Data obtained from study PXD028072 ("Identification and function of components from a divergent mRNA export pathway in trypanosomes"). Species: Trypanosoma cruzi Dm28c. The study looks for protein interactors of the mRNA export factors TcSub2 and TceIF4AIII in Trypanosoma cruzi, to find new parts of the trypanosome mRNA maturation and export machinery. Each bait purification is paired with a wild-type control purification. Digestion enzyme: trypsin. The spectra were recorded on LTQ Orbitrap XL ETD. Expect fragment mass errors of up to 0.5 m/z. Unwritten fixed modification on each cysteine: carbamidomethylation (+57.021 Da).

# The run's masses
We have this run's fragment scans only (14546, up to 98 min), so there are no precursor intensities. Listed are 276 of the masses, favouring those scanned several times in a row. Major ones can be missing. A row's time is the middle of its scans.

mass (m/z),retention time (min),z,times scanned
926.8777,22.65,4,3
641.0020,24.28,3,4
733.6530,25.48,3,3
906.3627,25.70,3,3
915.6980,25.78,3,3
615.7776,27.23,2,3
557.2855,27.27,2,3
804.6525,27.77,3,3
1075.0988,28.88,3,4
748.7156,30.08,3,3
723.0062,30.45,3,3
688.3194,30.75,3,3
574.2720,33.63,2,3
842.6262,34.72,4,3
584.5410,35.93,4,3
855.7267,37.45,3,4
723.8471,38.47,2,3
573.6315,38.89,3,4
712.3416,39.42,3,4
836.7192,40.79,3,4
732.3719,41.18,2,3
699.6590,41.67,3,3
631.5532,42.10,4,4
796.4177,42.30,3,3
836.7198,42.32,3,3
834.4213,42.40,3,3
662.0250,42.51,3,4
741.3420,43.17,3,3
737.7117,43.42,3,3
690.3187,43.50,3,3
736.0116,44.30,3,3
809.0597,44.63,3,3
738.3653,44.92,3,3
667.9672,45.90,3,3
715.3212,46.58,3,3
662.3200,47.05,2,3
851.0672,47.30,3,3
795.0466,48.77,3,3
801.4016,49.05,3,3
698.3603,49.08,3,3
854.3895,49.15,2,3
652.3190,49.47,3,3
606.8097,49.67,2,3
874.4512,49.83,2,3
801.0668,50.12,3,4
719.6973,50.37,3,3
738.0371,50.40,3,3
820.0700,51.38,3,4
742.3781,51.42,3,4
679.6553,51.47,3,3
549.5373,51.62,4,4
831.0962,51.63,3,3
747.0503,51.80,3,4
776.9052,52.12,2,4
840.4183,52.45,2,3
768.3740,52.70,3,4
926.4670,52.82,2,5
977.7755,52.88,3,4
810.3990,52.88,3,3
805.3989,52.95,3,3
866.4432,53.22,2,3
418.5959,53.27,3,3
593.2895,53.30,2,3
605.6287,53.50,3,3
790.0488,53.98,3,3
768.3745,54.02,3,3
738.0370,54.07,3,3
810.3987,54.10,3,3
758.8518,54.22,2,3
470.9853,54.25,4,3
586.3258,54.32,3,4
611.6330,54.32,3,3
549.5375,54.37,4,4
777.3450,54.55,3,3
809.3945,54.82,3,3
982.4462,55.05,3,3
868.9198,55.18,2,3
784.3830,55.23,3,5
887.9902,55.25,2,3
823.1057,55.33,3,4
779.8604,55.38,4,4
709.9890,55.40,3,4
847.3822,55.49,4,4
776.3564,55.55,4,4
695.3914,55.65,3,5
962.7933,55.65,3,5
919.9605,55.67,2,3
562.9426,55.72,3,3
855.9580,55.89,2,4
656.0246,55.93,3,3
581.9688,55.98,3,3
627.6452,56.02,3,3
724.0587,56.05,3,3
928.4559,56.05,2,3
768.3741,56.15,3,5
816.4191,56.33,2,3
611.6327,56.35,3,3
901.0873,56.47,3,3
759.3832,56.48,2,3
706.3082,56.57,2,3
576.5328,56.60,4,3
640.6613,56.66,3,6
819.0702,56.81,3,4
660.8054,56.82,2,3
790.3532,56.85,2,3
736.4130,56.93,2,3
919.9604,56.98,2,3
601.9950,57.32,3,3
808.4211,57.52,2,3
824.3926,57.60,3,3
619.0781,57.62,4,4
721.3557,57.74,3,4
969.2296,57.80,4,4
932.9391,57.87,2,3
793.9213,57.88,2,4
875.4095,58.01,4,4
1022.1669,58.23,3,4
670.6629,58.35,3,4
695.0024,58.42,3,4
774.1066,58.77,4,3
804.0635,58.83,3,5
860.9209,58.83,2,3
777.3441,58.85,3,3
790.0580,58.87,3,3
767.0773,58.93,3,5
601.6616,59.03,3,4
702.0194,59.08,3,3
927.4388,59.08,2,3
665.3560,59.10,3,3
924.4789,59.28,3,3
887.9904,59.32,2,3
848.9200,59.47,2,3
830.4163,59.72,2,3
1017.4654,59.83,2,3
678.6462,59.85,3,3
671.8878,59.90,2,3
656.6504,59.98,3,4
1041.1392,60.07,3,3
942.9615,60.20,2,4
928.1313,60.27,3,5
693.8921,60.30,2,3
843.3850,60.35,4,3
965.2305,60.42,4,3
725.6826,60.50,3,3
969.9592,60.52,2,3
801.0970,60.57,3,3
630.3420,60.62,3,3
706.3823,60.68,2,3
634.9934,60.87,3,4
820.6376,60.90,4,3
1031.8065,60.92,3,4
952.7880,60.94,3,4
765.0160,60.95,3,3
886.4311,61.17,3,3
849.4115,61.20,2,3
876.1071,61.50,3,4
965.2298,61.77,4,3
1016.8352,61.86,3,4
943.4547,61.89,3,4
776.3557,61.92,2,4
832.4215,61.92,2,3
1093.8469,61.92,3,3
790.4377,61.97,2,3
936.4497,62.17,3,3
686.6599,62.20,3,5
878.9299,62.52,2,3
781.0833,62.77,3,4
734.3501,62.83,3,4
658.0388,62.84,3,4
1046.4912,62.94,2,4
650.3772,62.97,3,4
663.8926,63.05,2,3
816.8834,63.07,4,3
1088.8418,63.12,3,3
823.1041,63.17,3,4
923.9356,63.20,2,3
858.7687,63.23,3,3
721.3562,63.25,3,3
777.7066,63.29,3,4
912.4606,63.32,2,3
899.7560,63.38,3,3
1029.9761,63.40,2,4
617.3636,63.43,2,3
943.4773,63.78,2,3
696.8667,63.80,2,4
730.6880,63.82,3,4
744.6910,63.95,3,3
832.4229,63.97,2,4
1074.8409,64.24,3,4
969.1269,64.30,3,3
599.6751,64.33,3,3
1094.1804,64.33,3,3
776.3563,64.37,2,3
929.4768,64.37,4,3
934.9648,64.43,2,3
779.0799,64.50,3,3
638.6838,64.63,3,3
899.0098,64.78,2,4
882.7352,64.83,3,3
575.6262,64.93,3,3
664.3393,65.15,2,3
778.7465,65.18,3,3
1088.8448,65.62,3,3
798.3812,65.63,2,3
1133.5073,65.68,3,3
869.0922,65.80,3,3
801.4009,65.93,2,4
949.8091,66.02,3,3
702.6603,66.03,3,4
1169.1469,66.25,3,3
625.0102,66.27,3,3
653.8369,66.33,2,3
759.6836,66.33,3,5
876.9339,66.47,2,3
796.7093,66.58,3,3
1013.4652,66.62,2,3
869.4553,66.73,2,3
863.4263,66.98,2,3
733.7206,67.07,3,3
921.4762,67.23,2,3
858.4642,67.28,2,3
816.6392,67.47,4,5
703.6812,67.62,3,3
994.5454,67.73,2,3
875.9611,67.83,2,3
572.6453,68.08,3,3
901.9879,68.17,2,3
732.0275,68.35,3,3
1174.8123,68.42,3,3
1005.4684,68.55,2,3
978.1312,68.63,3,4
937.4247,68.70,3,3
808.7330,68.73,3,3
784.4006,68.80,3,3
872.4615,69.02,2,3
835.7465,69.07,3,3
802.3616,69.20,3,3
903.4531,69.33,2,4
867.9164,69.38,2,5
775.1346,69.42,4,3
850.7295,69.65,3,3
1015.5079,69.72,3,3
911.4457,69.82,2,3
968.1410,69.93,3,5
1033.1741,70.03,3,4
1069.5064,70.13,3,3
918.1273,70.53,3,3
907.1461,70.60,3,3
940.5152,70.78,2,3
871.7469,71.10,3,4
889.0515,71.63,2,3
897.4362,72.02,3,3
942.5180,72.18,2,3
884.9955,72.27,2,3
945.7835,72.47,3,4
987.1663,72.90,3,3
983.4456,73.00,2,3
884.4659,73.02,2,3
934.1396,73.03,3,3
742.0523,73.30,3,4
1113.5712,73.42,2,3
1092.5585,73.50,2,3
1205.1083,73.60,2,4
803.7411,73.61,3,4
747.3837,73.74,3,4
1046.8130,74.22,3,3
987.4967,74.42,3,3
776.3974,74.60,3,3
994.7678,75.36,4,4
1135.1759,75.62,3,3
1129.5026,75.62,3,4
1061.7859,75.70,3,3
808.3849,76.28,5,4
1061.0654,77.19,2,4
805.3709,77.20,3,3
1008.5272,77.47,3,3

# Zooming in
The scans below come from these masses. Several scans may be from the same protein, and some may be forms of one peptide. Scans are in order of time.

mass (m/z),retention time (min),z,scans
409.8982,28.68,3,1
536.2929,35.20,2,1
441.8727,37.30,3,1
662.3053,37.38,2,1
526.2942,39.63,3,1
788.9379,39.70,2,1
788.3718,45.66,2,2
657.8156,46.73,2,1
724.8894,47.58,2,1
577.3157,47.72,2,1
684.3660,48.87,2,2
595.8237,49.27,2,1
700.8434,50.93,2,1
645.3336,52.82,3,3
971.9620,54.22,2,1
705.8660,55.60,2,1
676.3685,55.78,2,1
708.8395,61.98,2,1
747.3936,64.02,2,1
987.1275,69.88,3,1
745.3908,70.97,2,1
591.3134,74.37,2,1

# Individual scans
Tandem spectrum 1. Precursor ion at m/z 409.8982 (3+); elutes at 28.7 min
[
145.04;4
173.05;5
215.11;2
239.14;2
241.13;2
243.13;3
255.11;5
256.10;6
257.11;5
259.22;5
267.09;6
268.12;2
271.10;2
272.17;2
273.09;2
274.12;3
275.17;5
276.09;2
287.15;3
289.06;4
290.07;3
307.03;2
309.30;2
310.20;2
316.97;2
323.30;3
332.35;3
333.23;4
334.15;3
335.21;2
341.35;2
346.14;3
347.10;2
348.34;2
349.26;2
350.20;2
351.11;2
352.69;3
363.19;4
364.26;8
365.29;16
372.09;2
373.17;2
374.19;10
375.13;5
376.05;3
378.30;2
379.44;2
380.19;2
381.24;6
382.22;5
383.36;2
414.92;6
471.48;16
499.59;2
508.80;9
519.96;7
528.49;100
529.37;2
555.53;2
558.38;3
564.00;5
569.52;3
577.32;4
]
Fragment matches: {"y6++": 365.29, "y8++": 471.48, "y9++": 528.49, "b2": 173.05, "b3": 287.15}
Matches: {"TANLVPDSVRR": "99%"}

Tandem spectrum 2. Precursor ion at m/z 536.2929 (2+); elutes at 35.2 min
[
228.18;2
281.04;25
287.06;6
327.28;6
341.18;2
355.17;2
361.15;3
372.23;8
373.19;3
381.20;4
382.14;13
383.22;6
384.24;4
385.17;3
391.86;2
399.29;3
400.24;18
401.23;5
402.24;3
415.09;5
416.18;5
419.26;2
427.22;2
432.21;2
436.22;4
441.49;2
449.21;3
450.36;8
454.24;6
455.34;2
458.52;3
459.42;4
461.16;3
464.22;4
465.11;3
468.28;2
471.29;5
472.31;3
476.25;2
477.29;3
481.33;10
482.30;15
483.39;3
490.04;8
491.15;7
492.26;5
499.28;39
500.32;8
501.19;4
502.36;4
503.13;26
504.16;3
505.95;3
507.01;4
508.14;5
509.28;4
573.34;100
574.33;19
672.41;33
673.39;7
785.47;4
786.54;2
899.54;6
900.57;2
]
Fragment matches: {"y3": 361.15, "y4": 476.25, "y5": 573.34, "y6": 672.41, "y7": 785.47, "y8": 899.54, "y8++": 450.36, "b4": 400.24, "b5": 499.28, "b4-H2O": 382.14, "b5-H2O": 481.33, "b5-NH3": 482.30, "a4": 372.23, "b4 13C": 401.23, "b5-NH3 13C": 483.39, "b5 13C": 500.32, "y5 13C": 574.33, "y6 13C": 673.39, "y7 13C": 786.54, "y8 13C": 900.57}
Matches: {"TANLVPDSVR": "99%"}

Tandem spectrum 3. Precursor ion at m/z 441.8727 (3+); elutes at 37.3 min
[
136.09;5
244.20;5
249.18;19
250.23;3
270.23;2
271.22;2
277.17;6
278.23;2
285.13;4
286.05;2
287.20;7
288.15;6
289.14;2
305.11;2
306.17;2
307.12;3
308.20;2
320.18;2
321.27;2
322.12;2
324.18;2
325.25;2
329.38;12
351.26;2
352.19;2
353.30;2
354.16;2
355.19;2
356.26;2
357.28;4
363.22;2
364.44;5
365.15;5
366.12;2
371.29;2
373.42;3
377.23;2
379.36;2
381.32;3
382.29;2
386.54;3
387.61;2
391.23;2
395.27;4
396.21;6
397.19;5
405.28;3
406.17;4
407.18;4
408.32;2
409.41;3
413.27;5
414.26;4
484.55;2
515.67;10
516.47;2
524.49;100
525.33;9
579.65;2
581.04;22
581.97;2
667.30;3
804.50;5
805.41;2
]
Fragment matches: {"y2": 244.20, "y3": 357.28, "y5++": 329.38, "y8++": 524.49, "y9++": 581.04, "b2": 277.17, "b5": 667.30, "a2": 249.18, "y8-H2O++ or y8-NH3++": 515.67}
Matches: {"YLCDDYHLPK": "98%"}

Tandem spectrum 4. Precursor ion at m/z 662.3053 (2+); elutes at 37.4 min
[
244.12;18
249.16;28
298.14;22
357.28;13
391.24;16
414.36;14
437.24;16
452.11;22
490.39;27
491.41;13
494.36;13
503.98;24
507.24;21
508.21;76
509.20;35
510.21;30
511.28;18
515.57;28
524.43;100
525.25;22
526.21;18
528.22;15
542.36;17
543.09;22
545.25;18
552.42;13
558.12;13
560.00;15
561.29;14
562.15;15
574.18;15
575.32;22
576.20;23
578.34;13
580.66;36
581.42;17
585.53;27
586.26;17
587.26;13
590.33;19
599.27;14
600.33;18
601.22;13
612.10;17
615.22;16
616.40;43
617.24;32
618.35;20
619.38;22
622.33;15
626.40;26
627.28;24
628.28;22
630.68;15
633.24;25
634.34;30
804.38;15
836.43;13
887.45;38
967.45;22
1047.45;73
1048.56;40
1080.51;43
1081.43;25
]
Same neutral mass as scan 3, in a different charge state and at about the same time. Shared peaks include that scan's y2, y3, y8++ and y9++.
Fragment matches: {"y2": 244.12, "y3": 357.28, "y4": 494.36, "y7": 887.45, "y8": 1047.45, "y8++": 524.43, "y9++": 580.66, "b3": 437.24, "b4": 552.42, "b7": 967.45, "b8": 1080.51, "a2": 249.16, "y8 13C": 1048.56, "b8 13C": 1081.43}
Matches: {"YLCDDYHLPK": "99%"}

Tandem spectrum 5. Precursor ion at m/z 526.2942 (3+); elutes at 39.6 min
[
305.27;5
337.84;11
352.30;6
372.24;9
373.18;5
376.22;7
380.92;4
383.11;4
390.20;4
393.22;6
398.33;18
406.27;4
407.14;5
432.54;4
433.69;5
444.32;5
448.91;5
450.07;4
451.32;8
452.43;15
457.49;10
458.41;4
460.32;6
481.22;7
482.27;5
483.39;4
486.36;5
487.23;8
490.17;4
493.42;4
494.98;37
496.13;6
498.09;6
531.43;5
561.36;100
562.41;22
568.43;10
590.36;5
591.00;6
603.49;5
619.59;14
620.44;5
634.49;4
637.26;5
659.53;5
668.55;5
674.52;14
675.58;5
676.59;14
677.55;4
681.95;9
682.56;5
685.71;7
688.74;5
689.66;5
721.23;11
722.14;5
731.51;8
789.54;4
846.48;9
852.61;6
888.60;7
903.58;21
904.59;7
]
Fragment matches: {"y3": 305.27, "y4": 376.22, "y6": 561.36, "y7": 674.52, "y7++": 337.84, "y8": 789.54, "y9": 846.48, "y12++": 590.36, "b4": 398.33, "b6": 568.43, "b7": 731.51, "b9": 903.58, "b9++": 452.43, "y5-H2O": 486.36, "b5-H2O": 493.42, "y6 13C": 562.41, "b9 13C": 904.59}
Matches: {"KVGIIGYGDIGQASAK": "99%"}

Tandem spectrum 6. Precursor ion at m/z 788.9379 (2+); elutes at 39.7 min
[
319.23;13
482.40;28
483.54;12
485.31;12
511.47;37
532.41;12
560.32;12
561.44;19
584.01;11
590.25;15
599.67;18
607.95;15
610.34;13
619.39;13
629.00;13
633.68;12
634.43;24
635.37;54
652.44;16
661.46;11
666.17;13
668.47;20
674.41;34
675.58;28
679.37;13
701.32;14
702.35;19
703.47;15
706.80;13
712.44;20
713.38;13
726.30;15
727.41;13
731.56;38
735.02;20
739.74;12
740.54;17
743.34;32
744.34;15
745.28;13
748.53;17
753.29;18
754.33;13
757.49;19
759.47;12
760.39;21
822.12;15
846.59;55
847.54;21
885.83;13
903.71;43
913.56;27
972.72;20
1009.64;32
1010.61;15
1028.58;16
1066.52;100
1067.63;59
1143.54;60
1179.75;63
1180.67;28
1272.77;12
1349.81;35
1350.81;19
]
Same neutral mass as scan 5, at another charge and at about the same time. The peaks in common include that scan's b7, b9, y6, y7 and y9.
Fragment matches: {"y6": 561.44, "y7": 674.41, "y9": 846.59, "y10": 1009.64, "y11": 1066.52, "y12": 1179.75, "y14": 1349.81, "b5": 511.47, "b7": 731.56, "b9": 903.71, "b13": 1272.77, "y9 13C": 847.54, "y10 13C": 1010.61, "y11 13C": 1067.63, "y12 13C": 1180.67, "y14 13C": 1350.81}
Matches: {"KVGIIGYGDIGQASAK": "99%"}

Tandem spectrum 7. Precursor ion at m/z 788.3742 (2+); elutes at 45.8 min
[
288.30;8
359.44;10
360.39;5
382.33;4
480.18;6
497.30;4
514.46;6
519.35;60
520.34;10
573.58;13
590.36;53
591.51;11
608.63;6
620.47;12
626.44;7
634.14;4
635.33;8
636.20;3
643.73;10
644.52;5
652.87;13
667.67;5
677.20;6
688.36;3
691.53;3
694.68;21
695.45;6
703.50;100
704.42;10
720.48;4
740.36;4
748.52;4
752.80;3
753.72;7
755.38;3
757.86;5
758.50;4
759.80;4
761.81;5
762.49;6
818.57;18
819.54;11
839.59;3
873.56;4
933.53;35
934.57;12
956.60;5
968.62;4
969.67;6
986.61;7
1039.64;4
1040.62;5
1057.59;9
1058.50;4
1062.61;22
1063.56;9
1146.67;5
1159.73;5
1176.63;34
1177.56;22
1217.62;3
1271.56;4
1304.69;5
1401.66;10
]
Fragment matches: {"y2": 288.30, "y3": 359.44, "y4": 519.35, "y5": 590.36, "y6": 703.50, "y7": 818.57, "y8": 933.53, "y9": 1062.61, "y10": 1176.63, "y11": 1304.69, "y11++": 652.87, "b5": 514.46, "b7": 758.50, "b8": 873.56, "b9": 986.61, "b10": 1057.59, "b11": 1217.62, "b13": 1401.66, "y12-H2O++": 694.68, "b4-H2O": 382.33, "b5-NH3": 497.30, "b6-NH3": 626.44, "b7-H2O": 740.36, "b9-H2O": 968.62, "b10-H2O": 1039.64, "b10-NH3": 1040.62, "b12-NH3": 1271.56, "y4 13C": 520.34, "y5 13C": 591.51, "y6 13C": 704.42, "y7 13C": 819.54, "y8 13C": 934.57, "b10 13C": 1058.50, "y9 13C": 1063.56, "y10 13C": 1177.56}
Matches: {"GITQNEDDLACALR": "99%"}

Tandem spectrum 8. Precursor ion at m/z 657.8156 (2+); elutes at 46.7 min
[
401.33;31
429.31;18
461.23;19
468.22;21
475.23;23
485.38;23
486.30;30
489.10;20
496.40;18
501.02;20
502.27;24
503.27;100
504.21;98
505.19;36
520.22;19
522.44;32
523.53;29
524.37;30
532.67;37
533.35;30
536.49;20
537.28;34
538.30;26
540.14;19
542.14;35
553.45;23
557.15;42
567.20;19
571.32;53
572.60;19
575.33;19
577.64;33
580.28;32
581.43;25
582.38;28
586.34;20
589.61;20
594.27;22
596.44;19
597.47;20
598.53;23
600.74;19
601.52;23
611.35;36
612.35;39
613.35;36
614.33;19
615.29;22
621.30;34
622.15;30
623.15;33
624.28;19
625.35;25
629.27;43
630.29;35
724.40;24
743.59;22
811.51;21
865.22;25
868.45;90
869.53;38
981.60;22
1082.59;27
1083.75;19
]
Fragment matches: {"y4": 524.37, "y5": 623.15, "y6": 724.40, "y7": 811.51, "y8": 868.45, "y9": 981.60, "y10": 1082.59, "b4-H2O": 429.31, "b5-H2O": 486.30, "y8 13C": 869.53, "y10 13C": 1083.75}
Matches: {"TMTLGSTVDDFK": "99%"}

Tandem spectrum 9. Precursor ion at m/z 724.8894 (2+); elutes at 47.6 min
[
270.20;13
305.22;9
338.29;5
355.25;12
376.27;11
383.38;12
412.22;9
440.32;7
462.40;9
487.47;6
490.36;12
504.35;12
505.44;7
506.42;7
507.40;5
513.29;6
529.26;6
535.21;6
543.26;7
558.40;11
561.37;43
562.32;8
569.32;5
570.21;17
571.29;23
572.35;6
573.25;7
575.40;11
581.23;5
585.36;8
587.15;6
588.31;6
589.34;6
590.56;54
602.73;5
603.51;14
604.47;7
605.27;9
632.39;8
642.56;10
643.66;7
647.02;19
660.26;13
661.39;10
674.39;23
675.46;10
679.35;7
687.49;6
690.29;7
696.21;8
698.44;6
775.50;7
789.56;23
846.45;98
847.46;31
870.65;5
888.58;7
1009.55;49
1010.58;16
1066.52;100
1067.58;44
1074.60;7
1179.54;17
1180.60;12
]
Against scan 5, the neutral mass is about 128.10 Da lighter. The peaks in common include scan 5's y3, y4, y6, y7, y8, y9 and y12++. Moved by the same mass: that scan's b4 to 270.20 (b3 here), b6 to 440.32 (b5 here), b7 to 603.51 (b6 here), b9 to 775.50 (b8 here).
Fragment matches: {"y3": 305.22, "y4": 376.27, "y5": 504.35, "y6": 561.37, "y7": 674.39, "y8": 789.56, "y9": 846.45, "y10": 1009.55, "y11": 1066.52, "y12": 1179.54, "y12++": 590.56, "y13++": 647.02, "b3": 270.20, "b4": 383.38, "b5": 440.32, "b6": 603.51, "b8": 775.50, "b9": 888.58, "y6-H2O": 543.26, "b6-H2O": 585.36, "b9-H2O": 870.65, "a4": 355.25, "a6": 575.40, "a7": 632.39, "y6 13C": 562.32, "b6 13C": 604.47, "y7 13C": 675.46, "y9 13C": 847.46, "y10 13C": 1010.58, "y11 13C": 1067.58, "y12 13C": 1180.60}
Matches: {"VGIIGYGDIGQASAK": "99%"}

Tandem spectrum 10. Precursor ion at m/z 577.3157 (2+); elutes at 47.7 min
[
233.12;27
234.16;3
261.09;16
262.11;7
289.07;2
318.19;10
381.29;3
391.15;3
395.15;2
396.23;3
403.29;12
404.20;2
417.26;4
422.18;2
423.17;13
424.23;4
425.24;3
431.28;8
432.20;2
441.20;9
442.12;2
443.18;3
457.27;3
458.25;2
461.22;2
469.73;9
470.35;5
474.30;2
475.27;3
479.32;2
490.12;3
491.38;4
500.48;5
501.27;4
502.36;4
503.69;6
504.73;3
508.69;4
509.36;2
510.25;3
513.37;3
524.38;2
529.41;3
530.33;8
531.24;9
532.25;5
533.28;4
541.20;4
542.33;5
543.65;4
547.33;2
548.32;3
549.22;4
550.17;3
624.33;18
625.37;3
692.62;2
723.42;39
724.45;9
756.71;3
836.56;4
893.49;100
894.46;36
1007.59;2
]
Fragment matches: {"y3": 381.29, "y4": 510.25, "y5": 624.33, "y6": 723.42, "y7": 836.56, "y8": 893.49, "b2": 261.09, "b3": 318.19, "b4": 431.28, "b5": 530.33, "b9": 1007.59, "a2": 233.12, "a4": 403.29, "a5": 502.36, "b4 13C": 432.20, "y5 13C": 625.37, "y6 13C": 724.45, "y8 13C": 894.46}
Matches: {"FIGLVNEYAK": "99%"}

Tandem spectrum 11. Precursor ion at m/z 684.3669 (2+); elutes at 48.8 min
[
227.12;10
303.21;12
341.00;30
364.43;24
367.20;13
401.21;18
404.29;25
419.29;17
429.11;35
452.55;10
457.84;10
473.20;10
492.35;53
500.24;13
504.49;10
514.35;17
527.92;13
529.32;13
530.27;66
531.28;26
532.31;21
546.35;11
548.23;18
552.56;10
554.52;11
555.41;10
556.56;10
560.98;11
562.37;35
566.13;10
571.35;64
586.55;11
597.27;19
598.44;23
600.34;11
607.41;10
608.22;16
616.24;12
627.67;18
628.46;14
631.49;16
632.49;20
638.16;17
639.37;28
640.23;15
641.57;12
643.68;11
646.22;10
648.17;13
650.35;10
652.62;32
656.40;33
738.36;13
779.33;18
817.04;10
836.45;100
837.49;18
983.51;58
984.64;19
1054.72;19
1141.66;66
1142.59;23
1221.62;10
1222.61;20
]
Fragment matches: {"y3": 303.21, "y4": 404.29, "y6": 632.49, "y7": 779.33, "y8": 836.45, "y9": 983.51, "y9++": 492.35, "y10++": 527.92, "y11": 1141.66, "b2": 227.12, "b5": 532.31, "b12": 1221.62, "b4-H2O": 367.20, "b5-H2O": 514.35, "y11++ or b6-H2O": 571.35, "y8 13C": 837.49, "y9 13C": 984.64, "y11 13C": 1142.59}
Matches: {"LLSAFGM(ox)EVTGVK": "99%"}

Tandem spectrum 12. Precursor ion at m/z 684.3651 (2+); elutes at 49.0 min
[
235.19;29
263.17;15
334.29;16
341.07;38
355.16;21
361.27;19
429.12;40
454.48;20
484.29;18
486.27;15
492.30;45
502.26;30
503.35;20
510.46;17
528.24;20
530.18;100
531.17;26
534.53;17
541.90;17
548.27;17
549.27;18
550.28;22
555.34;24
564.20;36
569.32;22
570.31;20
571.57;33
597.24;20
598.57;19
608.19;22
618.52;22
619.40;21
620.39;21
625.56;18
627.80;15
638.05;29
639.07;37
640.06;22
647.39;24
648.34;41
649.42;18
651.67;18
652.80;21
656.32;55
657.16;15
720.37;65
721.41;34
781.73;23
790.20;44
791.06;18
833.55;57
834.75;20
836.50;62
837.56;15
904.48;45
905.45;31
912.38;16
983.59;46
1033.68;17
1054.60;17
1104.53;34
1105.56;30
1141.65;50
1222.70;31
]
The same precursor as scan 11 and at about the same time. The peaks in common include scan 11's y8, y9, y9++ and y11.
Fragment matches: {"y8": 836.50, "y9": 983.59, "y9++": 492.30, "y10": 1054.60, "y11": 1141.65, "y11++": 571.57, "y12++": 627.80, "y5-NH3": 486.27, "b11-H2O": 1104.53, "y8 13C": 837.56, "b11-H2O 13C": 1105.56}
Matches: {"LLSAFGM(ox)EVTGVK": "99%"}

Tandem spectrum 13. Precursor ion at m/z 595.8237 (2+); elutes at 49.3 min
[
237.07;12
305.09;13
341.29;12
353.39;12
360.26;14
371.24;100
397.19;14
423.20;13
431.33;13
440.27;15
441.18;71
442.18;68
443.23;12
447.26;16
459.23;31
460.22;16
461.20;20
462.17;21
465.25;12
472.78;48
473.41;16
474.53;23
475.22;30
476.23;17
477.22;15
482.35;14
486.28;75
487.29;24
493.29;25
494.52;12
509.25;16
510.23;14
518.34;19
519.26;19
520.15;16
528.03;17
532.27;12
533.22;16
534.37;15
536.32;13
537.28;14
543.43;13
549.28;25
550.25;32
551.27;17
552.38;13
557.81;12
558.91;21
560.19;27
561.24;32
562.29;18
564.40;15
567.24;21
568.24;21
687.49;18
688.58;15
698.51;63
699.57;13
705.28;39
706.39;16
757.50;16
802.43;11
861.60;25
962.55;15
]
Fragment matches: {"y3": 371.24, "y4": 486.28, "y6": 698.51, "y7": 861.60, "y7++": 431.33, "y8": 962.55, "b4": 493.29, "b6": 705.28, "b4-H2O": 475.22, "b6-H2O": 687.49, "b7-H2O": 802.43, "a4": 465.25, "y4 13C": 487.29, "y6 13C": 699.57, "b6 13C": 706.39}
Matches: {"LDTYLVDPVR": "99%"}

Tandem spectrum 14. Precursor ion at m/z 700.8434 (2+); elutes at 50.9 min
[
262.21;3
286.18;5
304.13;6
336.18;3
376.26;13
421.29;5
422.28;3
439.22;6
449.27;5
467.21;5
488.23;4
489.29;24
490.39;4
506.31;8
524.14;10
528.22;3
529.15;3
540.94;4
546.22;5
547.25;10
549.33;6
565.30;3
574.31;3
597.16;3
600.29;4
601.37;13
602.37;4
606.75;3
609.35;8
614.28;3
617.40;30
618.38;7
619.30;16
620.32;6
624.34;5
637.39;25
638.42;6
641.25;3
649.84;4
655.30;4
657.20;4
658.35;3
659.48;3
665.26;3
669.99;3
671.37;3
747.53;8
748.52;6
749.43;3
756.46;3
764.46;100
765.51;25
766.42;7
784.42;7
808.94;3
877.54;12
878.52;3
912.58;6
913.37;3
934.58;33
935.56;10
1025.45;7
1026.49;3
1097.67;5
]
Fragment matches: nothing assigned
Matches: no peptide assigned

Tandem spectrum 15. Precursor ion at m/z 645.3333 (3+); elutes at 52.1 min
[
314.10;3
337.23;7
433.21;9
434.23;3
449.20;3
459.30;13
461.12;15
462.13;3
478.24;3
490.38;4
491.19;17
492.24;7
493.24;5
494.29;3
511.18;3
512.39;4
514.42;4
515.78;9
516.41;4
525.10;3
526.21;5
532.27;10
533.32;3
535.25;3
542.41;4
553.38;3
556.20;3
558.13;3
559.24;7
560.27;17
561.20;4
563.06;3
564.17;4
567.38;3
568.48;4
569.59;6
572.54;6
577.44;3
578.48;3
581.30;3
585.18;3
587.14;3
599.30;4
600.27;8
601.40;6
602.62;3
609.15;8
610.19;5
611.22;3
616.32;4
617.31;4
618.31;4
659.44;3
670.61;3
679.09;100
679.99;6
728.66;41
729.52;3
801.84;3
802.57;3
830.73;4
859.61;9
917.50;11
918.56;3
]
Fragment matches: {"y8": 917.50, "y8++": 459.30, "y9++": 515.78, "y12++": 679.09, "y13++": 728.66, "y15++": 859.61, "b4-H2O": 461.12, "b5-H2O": 560.27, "b4-H2O 13C": 462.13, "b5-H2O 13C": 561.20, "y8 13C": 918.56}
Matches: {"ESDFVVNILPGTEETKR": "99%"}

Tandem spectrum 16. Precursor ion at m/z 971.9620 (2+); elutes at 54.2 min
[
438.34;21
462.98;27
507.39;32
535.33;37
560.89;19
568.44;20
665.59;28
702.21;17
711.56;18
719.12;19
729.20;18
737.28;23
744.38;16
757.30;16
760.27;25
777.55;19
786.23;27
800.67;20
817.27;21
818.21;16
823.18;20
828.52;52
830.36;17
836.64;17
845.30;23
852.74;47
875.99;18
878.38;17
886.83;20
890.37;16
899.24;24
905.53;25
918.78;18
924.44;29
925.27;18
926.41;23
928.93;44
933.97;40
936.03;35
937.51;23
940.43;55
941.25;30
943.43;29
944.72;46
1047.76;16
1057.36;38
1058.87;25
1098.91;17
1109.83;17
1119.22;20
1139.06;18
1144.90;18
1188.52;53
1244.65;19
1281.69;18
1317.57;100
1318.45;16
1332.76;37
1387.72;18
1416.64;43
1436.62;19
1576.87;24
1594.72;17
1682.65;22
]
Fragment matches: {"y5": 507.39, "y7": 665.59, "y8": 828.52, "y9": 943.43, "y10": 1057.36, "y11": 1188.52, "y12": 1317.57, "y13": 1416.64, "b14": 1436.62, "b16": 1594.72, "y9-NH3": 926.41, "b8-H2O": 737.28, "b16-H2O": 1576.87, "y12 13C": 1318.45}
Matches: {"GLSVGLVEMNDYASGTSSR": "99%"}

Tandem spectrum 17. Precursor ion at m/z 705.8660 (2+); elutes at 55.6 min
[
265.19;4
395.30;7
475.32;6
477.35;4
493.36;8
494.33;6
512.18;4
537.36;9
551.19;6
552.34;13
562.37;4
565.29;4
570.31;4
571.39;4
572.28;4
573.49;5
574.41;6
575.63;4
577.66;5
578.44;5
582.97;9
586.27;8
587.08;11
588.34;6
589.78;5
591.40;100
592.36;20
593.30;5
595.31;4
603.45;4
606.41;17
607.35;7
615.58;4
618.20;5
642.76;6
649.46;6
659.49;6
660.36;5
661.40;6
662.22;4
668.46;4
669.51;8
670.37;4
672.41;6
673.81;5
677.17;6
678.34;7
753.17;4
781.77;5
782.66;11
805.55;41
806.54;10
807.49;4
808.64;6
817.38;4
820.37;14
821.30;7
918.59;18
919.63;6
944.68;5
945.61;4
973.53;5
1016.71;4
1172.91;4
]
Against scan 13, the neutral mass is about 220.08 Da heavier. Recurring here: that scan's b4. Shifted by that mass: scan 13's y3 to 591.40 (y5 here), y6 to 918.59 (y8 here).
Fragment matches: {"y3": 395.30, "y4": 494.33, "y5": 591.40, "y7": 805.55, "y8": 918.59, "b4": 493.36, "b5": 606.41, "b7": 820.37, "b9": 1016.71, "b10++": 587.08, "y4-NH3": 477.35, "y5-H2O": 573.49, "y5-NH3": 574.41, "y10-H2O++": 582.97, "b4-H2O": 475.32, "b5-H2O": 588.34, "y5 13C": 592.36, "b5 13C": 607.35, "y7 13C": 806.54, "b7 13C": 821.30, "y8 13C": 919.63}
Matches: {"LDTYLVDPVRGY": "99%"}

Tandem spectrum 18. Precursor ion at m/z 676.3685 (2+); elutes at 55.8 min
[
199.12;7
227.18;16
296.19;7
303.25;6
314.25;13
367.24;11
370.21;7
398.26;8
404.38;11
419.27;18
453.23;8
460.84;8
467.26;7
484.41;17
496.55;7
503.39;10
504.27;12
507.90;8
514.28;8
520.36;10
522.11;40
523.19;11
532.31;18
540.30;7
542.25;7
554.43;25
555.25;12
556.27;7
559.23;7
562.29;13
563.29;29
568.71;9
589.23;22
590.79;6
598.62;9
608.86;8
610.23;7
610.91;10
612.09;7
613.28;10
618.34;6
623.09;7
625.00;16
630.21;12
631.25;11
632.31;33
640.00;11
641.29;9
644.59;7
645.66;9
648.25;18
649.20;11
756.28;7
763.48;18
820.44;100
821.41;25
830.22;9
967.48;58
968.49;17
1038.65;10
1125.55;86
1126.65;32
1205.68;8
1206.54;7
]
Against scan 12, this peptide measures about 15.99 Da lighter. Moved by the same mass, divided by the ion's charge: that scan's y8 to 820.44, y9 to 967.48, y9++ to 484.41, y10 to 1038.65, y11 to 1125.55.
Fragment matches: {"y3": 303.25, "y4": 404.38, "y5": 503.39, "y6": 632.31, "y7": 763.48, "y8": 820.44, "y9": 967.48, "y9++": 484.41, "y10": 1038.65, "y11": 1125.55, "y11++": 563.29, "b2": 227.18, "b3": 314.25, "b5": 532.31, "b6": 589.23, "b12": 1205.68, "y11-H2O++": 554.43, "b3-H2O": 296.19, "b4-H2O": 367.24, "b5-H2O": 514.28, "a2": 199.12, "a5": 504.27, "y8 13C": 821.41, "y9 13C": 968.49, "y11 13C": 1126.65}
Matches: {"LLSAFGMEVTGVK": "99%"}

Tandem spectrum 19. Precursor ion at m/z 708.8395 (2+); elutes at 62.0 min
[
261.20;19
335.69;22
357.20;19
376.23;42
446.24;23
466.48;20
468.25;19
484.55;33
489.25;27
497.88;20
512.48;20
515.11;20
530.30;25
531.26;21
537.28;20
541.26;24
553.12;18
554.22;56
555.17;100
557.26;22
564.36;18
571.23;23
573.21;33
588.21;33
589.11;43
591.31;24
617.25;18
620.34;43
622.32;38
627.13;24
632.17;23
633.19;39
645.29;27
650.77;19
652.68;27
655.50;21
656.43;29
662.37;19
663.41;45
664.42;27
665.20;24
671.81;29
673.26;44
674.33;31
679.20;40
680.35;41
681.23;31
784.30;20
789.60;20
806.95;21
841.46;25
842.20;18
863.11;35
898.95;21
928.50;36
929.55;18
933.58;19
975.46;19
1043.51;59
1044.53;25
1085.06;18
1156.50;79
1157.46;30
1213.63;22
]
Fragment matches: {"y4": 466.48, "y7": 841.46, "y8": 928.50, "y9": 1043.51, "y10": 1156.50, "b2": 261.20, "b4": 489.25, "b10": 1213.63, "y5-NH3": 564.36, "y8 13C": 929.55, "y9 13C": 1044.53, "y10 13C": 1157.46}
Matches: {"FLLDSMEDYVGK": "90%"}

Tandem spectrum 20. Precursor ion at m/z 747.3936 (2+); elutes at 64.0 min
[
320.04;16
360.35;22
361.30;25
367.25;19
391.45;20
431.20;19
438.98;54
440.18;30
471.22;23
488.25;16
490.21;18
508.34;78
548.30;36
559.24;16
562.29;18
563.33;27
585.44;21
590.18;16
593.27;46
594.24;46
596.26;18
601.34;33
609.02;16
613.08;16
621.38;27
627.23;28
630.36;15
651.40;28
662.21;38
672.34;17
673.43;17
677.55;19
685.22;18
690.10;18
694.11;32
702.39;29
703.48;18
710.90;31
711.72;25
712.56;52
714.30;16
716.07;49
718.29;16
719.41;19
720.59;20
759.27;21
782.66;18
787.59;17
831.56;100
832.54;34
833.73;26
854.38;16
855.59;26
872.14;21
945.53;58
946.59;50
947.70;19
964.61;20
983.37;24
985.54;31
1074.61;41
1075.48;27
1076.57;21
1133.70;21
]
Fragment matches: nothing assigned
Matches: no peptide assigned

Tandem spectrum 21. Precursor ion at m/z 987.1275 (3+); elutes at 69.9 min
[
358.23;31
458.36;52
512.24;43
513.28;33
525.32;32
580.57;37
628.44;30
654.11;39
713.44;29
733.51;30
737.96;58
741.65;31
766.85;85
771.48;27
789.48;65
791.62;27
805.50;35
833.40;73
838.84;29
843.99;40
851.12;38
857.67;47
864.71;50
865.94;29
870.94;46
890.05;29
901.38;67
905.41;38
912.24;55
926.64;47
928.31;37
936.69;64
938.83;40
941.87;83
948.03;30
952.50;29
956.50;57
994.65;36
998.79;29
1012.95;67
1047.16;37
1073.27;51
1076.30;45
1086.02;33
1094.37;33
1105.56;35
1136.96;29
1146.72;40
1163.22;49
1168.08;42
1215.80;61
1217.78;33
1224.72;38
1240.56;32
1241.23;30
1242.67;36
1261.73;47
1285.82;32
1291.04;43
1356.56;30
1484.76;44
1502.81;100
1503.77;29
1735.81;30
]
Fragment matches: nothing assigned
Matches: unidentified

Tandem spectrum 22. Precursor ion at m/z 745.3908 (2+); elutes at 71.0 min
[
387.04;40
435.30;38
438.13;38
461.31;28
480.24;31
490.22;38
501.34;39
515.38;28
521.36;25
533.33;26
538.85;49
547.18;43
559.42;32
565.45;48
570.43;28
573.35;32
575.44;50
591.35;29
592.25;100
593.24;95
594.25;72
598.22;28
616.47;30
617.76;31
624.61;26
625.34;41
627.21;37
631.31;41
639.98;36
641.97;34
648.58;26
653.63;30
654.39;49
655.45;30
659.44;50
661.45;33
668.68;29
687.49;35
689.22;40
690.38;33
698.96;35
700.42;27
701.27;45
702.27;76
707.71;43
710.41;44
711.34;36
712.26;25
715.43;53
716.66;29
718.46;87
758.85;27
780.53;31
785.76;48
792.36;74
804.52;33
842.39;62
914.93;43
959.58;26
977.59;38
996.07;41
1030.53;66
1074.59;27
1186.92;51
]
Fragment matches: nothing assigned
Matches: no confident match

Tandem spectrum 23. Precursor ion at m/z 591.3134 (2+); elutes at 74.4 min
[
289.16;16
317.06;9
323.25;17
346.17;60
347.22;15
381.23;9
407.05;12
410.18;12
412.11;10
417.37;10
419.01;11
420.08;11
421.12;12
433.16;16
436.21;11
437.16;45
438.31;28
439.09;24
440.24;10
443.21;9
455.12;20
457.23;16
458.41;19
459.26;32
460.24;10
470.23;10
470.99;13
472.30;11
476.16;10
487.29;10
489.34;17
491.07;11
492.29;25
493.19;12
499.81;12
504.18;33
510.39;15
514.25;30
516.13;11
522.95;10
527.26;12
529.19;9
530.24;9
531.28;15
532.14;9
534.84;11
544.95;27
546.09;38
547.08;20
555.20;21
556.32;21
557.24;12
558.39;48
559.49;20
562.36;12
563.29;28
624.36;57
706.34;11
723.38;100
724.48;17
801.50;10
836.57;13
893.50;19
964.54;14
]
Compared with scan 10, the neutral mass is about 28.00 Da heavier. The peaks in common include scan 10's y3, y4, y5, y6, y7 and y8. Shifted by that mass: scan 10's b2 to 289.16, b3 to 346.17, b4 to 459.26, b5 to 558.39.
Fragment matches: {"y3": 381.23, "y4": 510.39, "y5": 624.36, "y6": 723.38, "y7": 836.57, "y8": 893.50, "y9++": 504.18, "b2": 289.16, "b3": 346.17, "b4": 459.26, "b5": 558.39, "b7": 801.50, "b8": 964.54, "y4-H2O": 492.29, "y6-NH3": 706.34, "b4 13C": 460.24, "b5 13C": 559.49, "y6 13C": 724.48}
Matches: {"(fo)-FIGLVNEYAK": "90%"}

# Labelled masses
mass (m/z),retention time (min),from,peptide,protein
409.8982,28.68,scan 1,TANLVPDSVRR,Putative D-isomer specific 2-hydroxyacid dehydrogenase-protein (A0A2V2VI36)
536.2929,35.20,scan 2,TANLVPDSVR,Putative D-isomer specific 2-hydroxyacid dehydrogenase-protein (A0A2V2VI36)
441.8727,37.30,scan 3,YLCDDYHLPK,Putative D-isomer specific 2-hydroxyacid dehydrogenase-protein (A0A2V2VI36)
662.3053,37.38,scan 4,YLCDDYHLPK,Putative D-isomer specific 2-hydroxyacid dehydrogenase-protein (A0A2V2VI36)
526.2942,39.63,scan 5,KVGIIGYGDIGQASAK,Putative D-isomer specific 2-hydroxyacid dehydrogenase-protein (A0A2V2VI36)
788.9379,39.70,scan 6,KVGIIGYGDIGQASAK,Putative D-isomer specific 2-hydroxyacid dehydrogenase-protein (A0A2V2VI36)
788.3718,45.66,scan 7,GITQNEDDLACALR,Putative D-isomer specific 2-hydroxyacid dehydrogenase-protein (A0A2V2VI36)
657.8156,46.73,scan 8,TMTLGSTVDDFK,Putative D-isomer specific 2-hydroxyacid dehydrogenase-protein (A0A2V2VI36)
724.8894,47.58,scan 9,VGIIGYGDIGQASAK,Putative D-isomer specific 2-hydroxyacid dehydrogenase-protein (A0A2V2VI36)
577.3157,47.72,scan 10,FIGLVNEYAK,Putative D-isomer specific 2-hydroxyacid dehydrogenase-protein (A0A2V2VI36)
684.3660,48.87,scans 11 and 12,LLSAFGM(ox)EVTGVK,Putative D-isomer specific 2-hydroxyacid dehydrogenase-protein (A0A2V2VI36)
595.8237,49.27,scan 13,LDTYLVDPVR,Putative D-isomer specific 2-hydroxyacid dehydrogenase-protein (A0A2V2VI36)
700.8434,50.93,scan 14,unlabelled,-
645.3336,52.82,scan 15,ESDFVVNILPGTEETKR,Putative D-isomer specific 2-hydroxyacid dehydrogenase-protein (A0A2V2VI36)
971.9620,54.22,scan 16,GLSVGLVEMNDYASGTSSR,Glycerol-3-phosphate dehydrogenase (V5AUH1)
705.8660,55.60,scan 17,LDTYLVDPVRGY,Putative D-isomer specific 2-hydroxyacid dehydrogenase-protein (A0A2V2VI36)
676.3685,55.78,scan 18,LLSAFGMEVTGVK,Putative D-isomer specific 2-hydroxyacid dehydrogenase-protein (A0A2V2VI36)
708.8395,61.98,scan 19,FLLDSMEDYVGK,Glycerol-3-phosphate dehydrogenase (V5AUH1)
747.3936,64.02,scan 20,unlabelled,-
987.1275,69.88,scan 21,unlabelled,-
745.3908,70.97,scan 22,unlabelled,-
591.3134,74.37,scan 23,(fo)-FIGLVNEYAK,Putative D-isomer specific 2-hydroxyacid dehydrogenase-protein (A0A2V2VI36)

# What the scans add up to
- Scans 1, 2, 3, 4, 5, 6, 7, 8, 9, 10, 11, 12, 13, 15, 17, 18 and 23: 12 peptides of Putative D-isomer specific 2-hydroxyacid dehydrogenase-protein (C4B63_20g1, A0A2V2VI36). These scans cover residues 31-42, 66-75, 157-185, 213-229, 251-264, 305-325 and 329-340 of its 340 residues.
- Scans 16 and 19: 2 peptides of Glycerol-3-phosphate dehydrogenase (TCDM_07435, V5AUH1). These scans cover residues 179-197 and 465-476 of its 693 residues.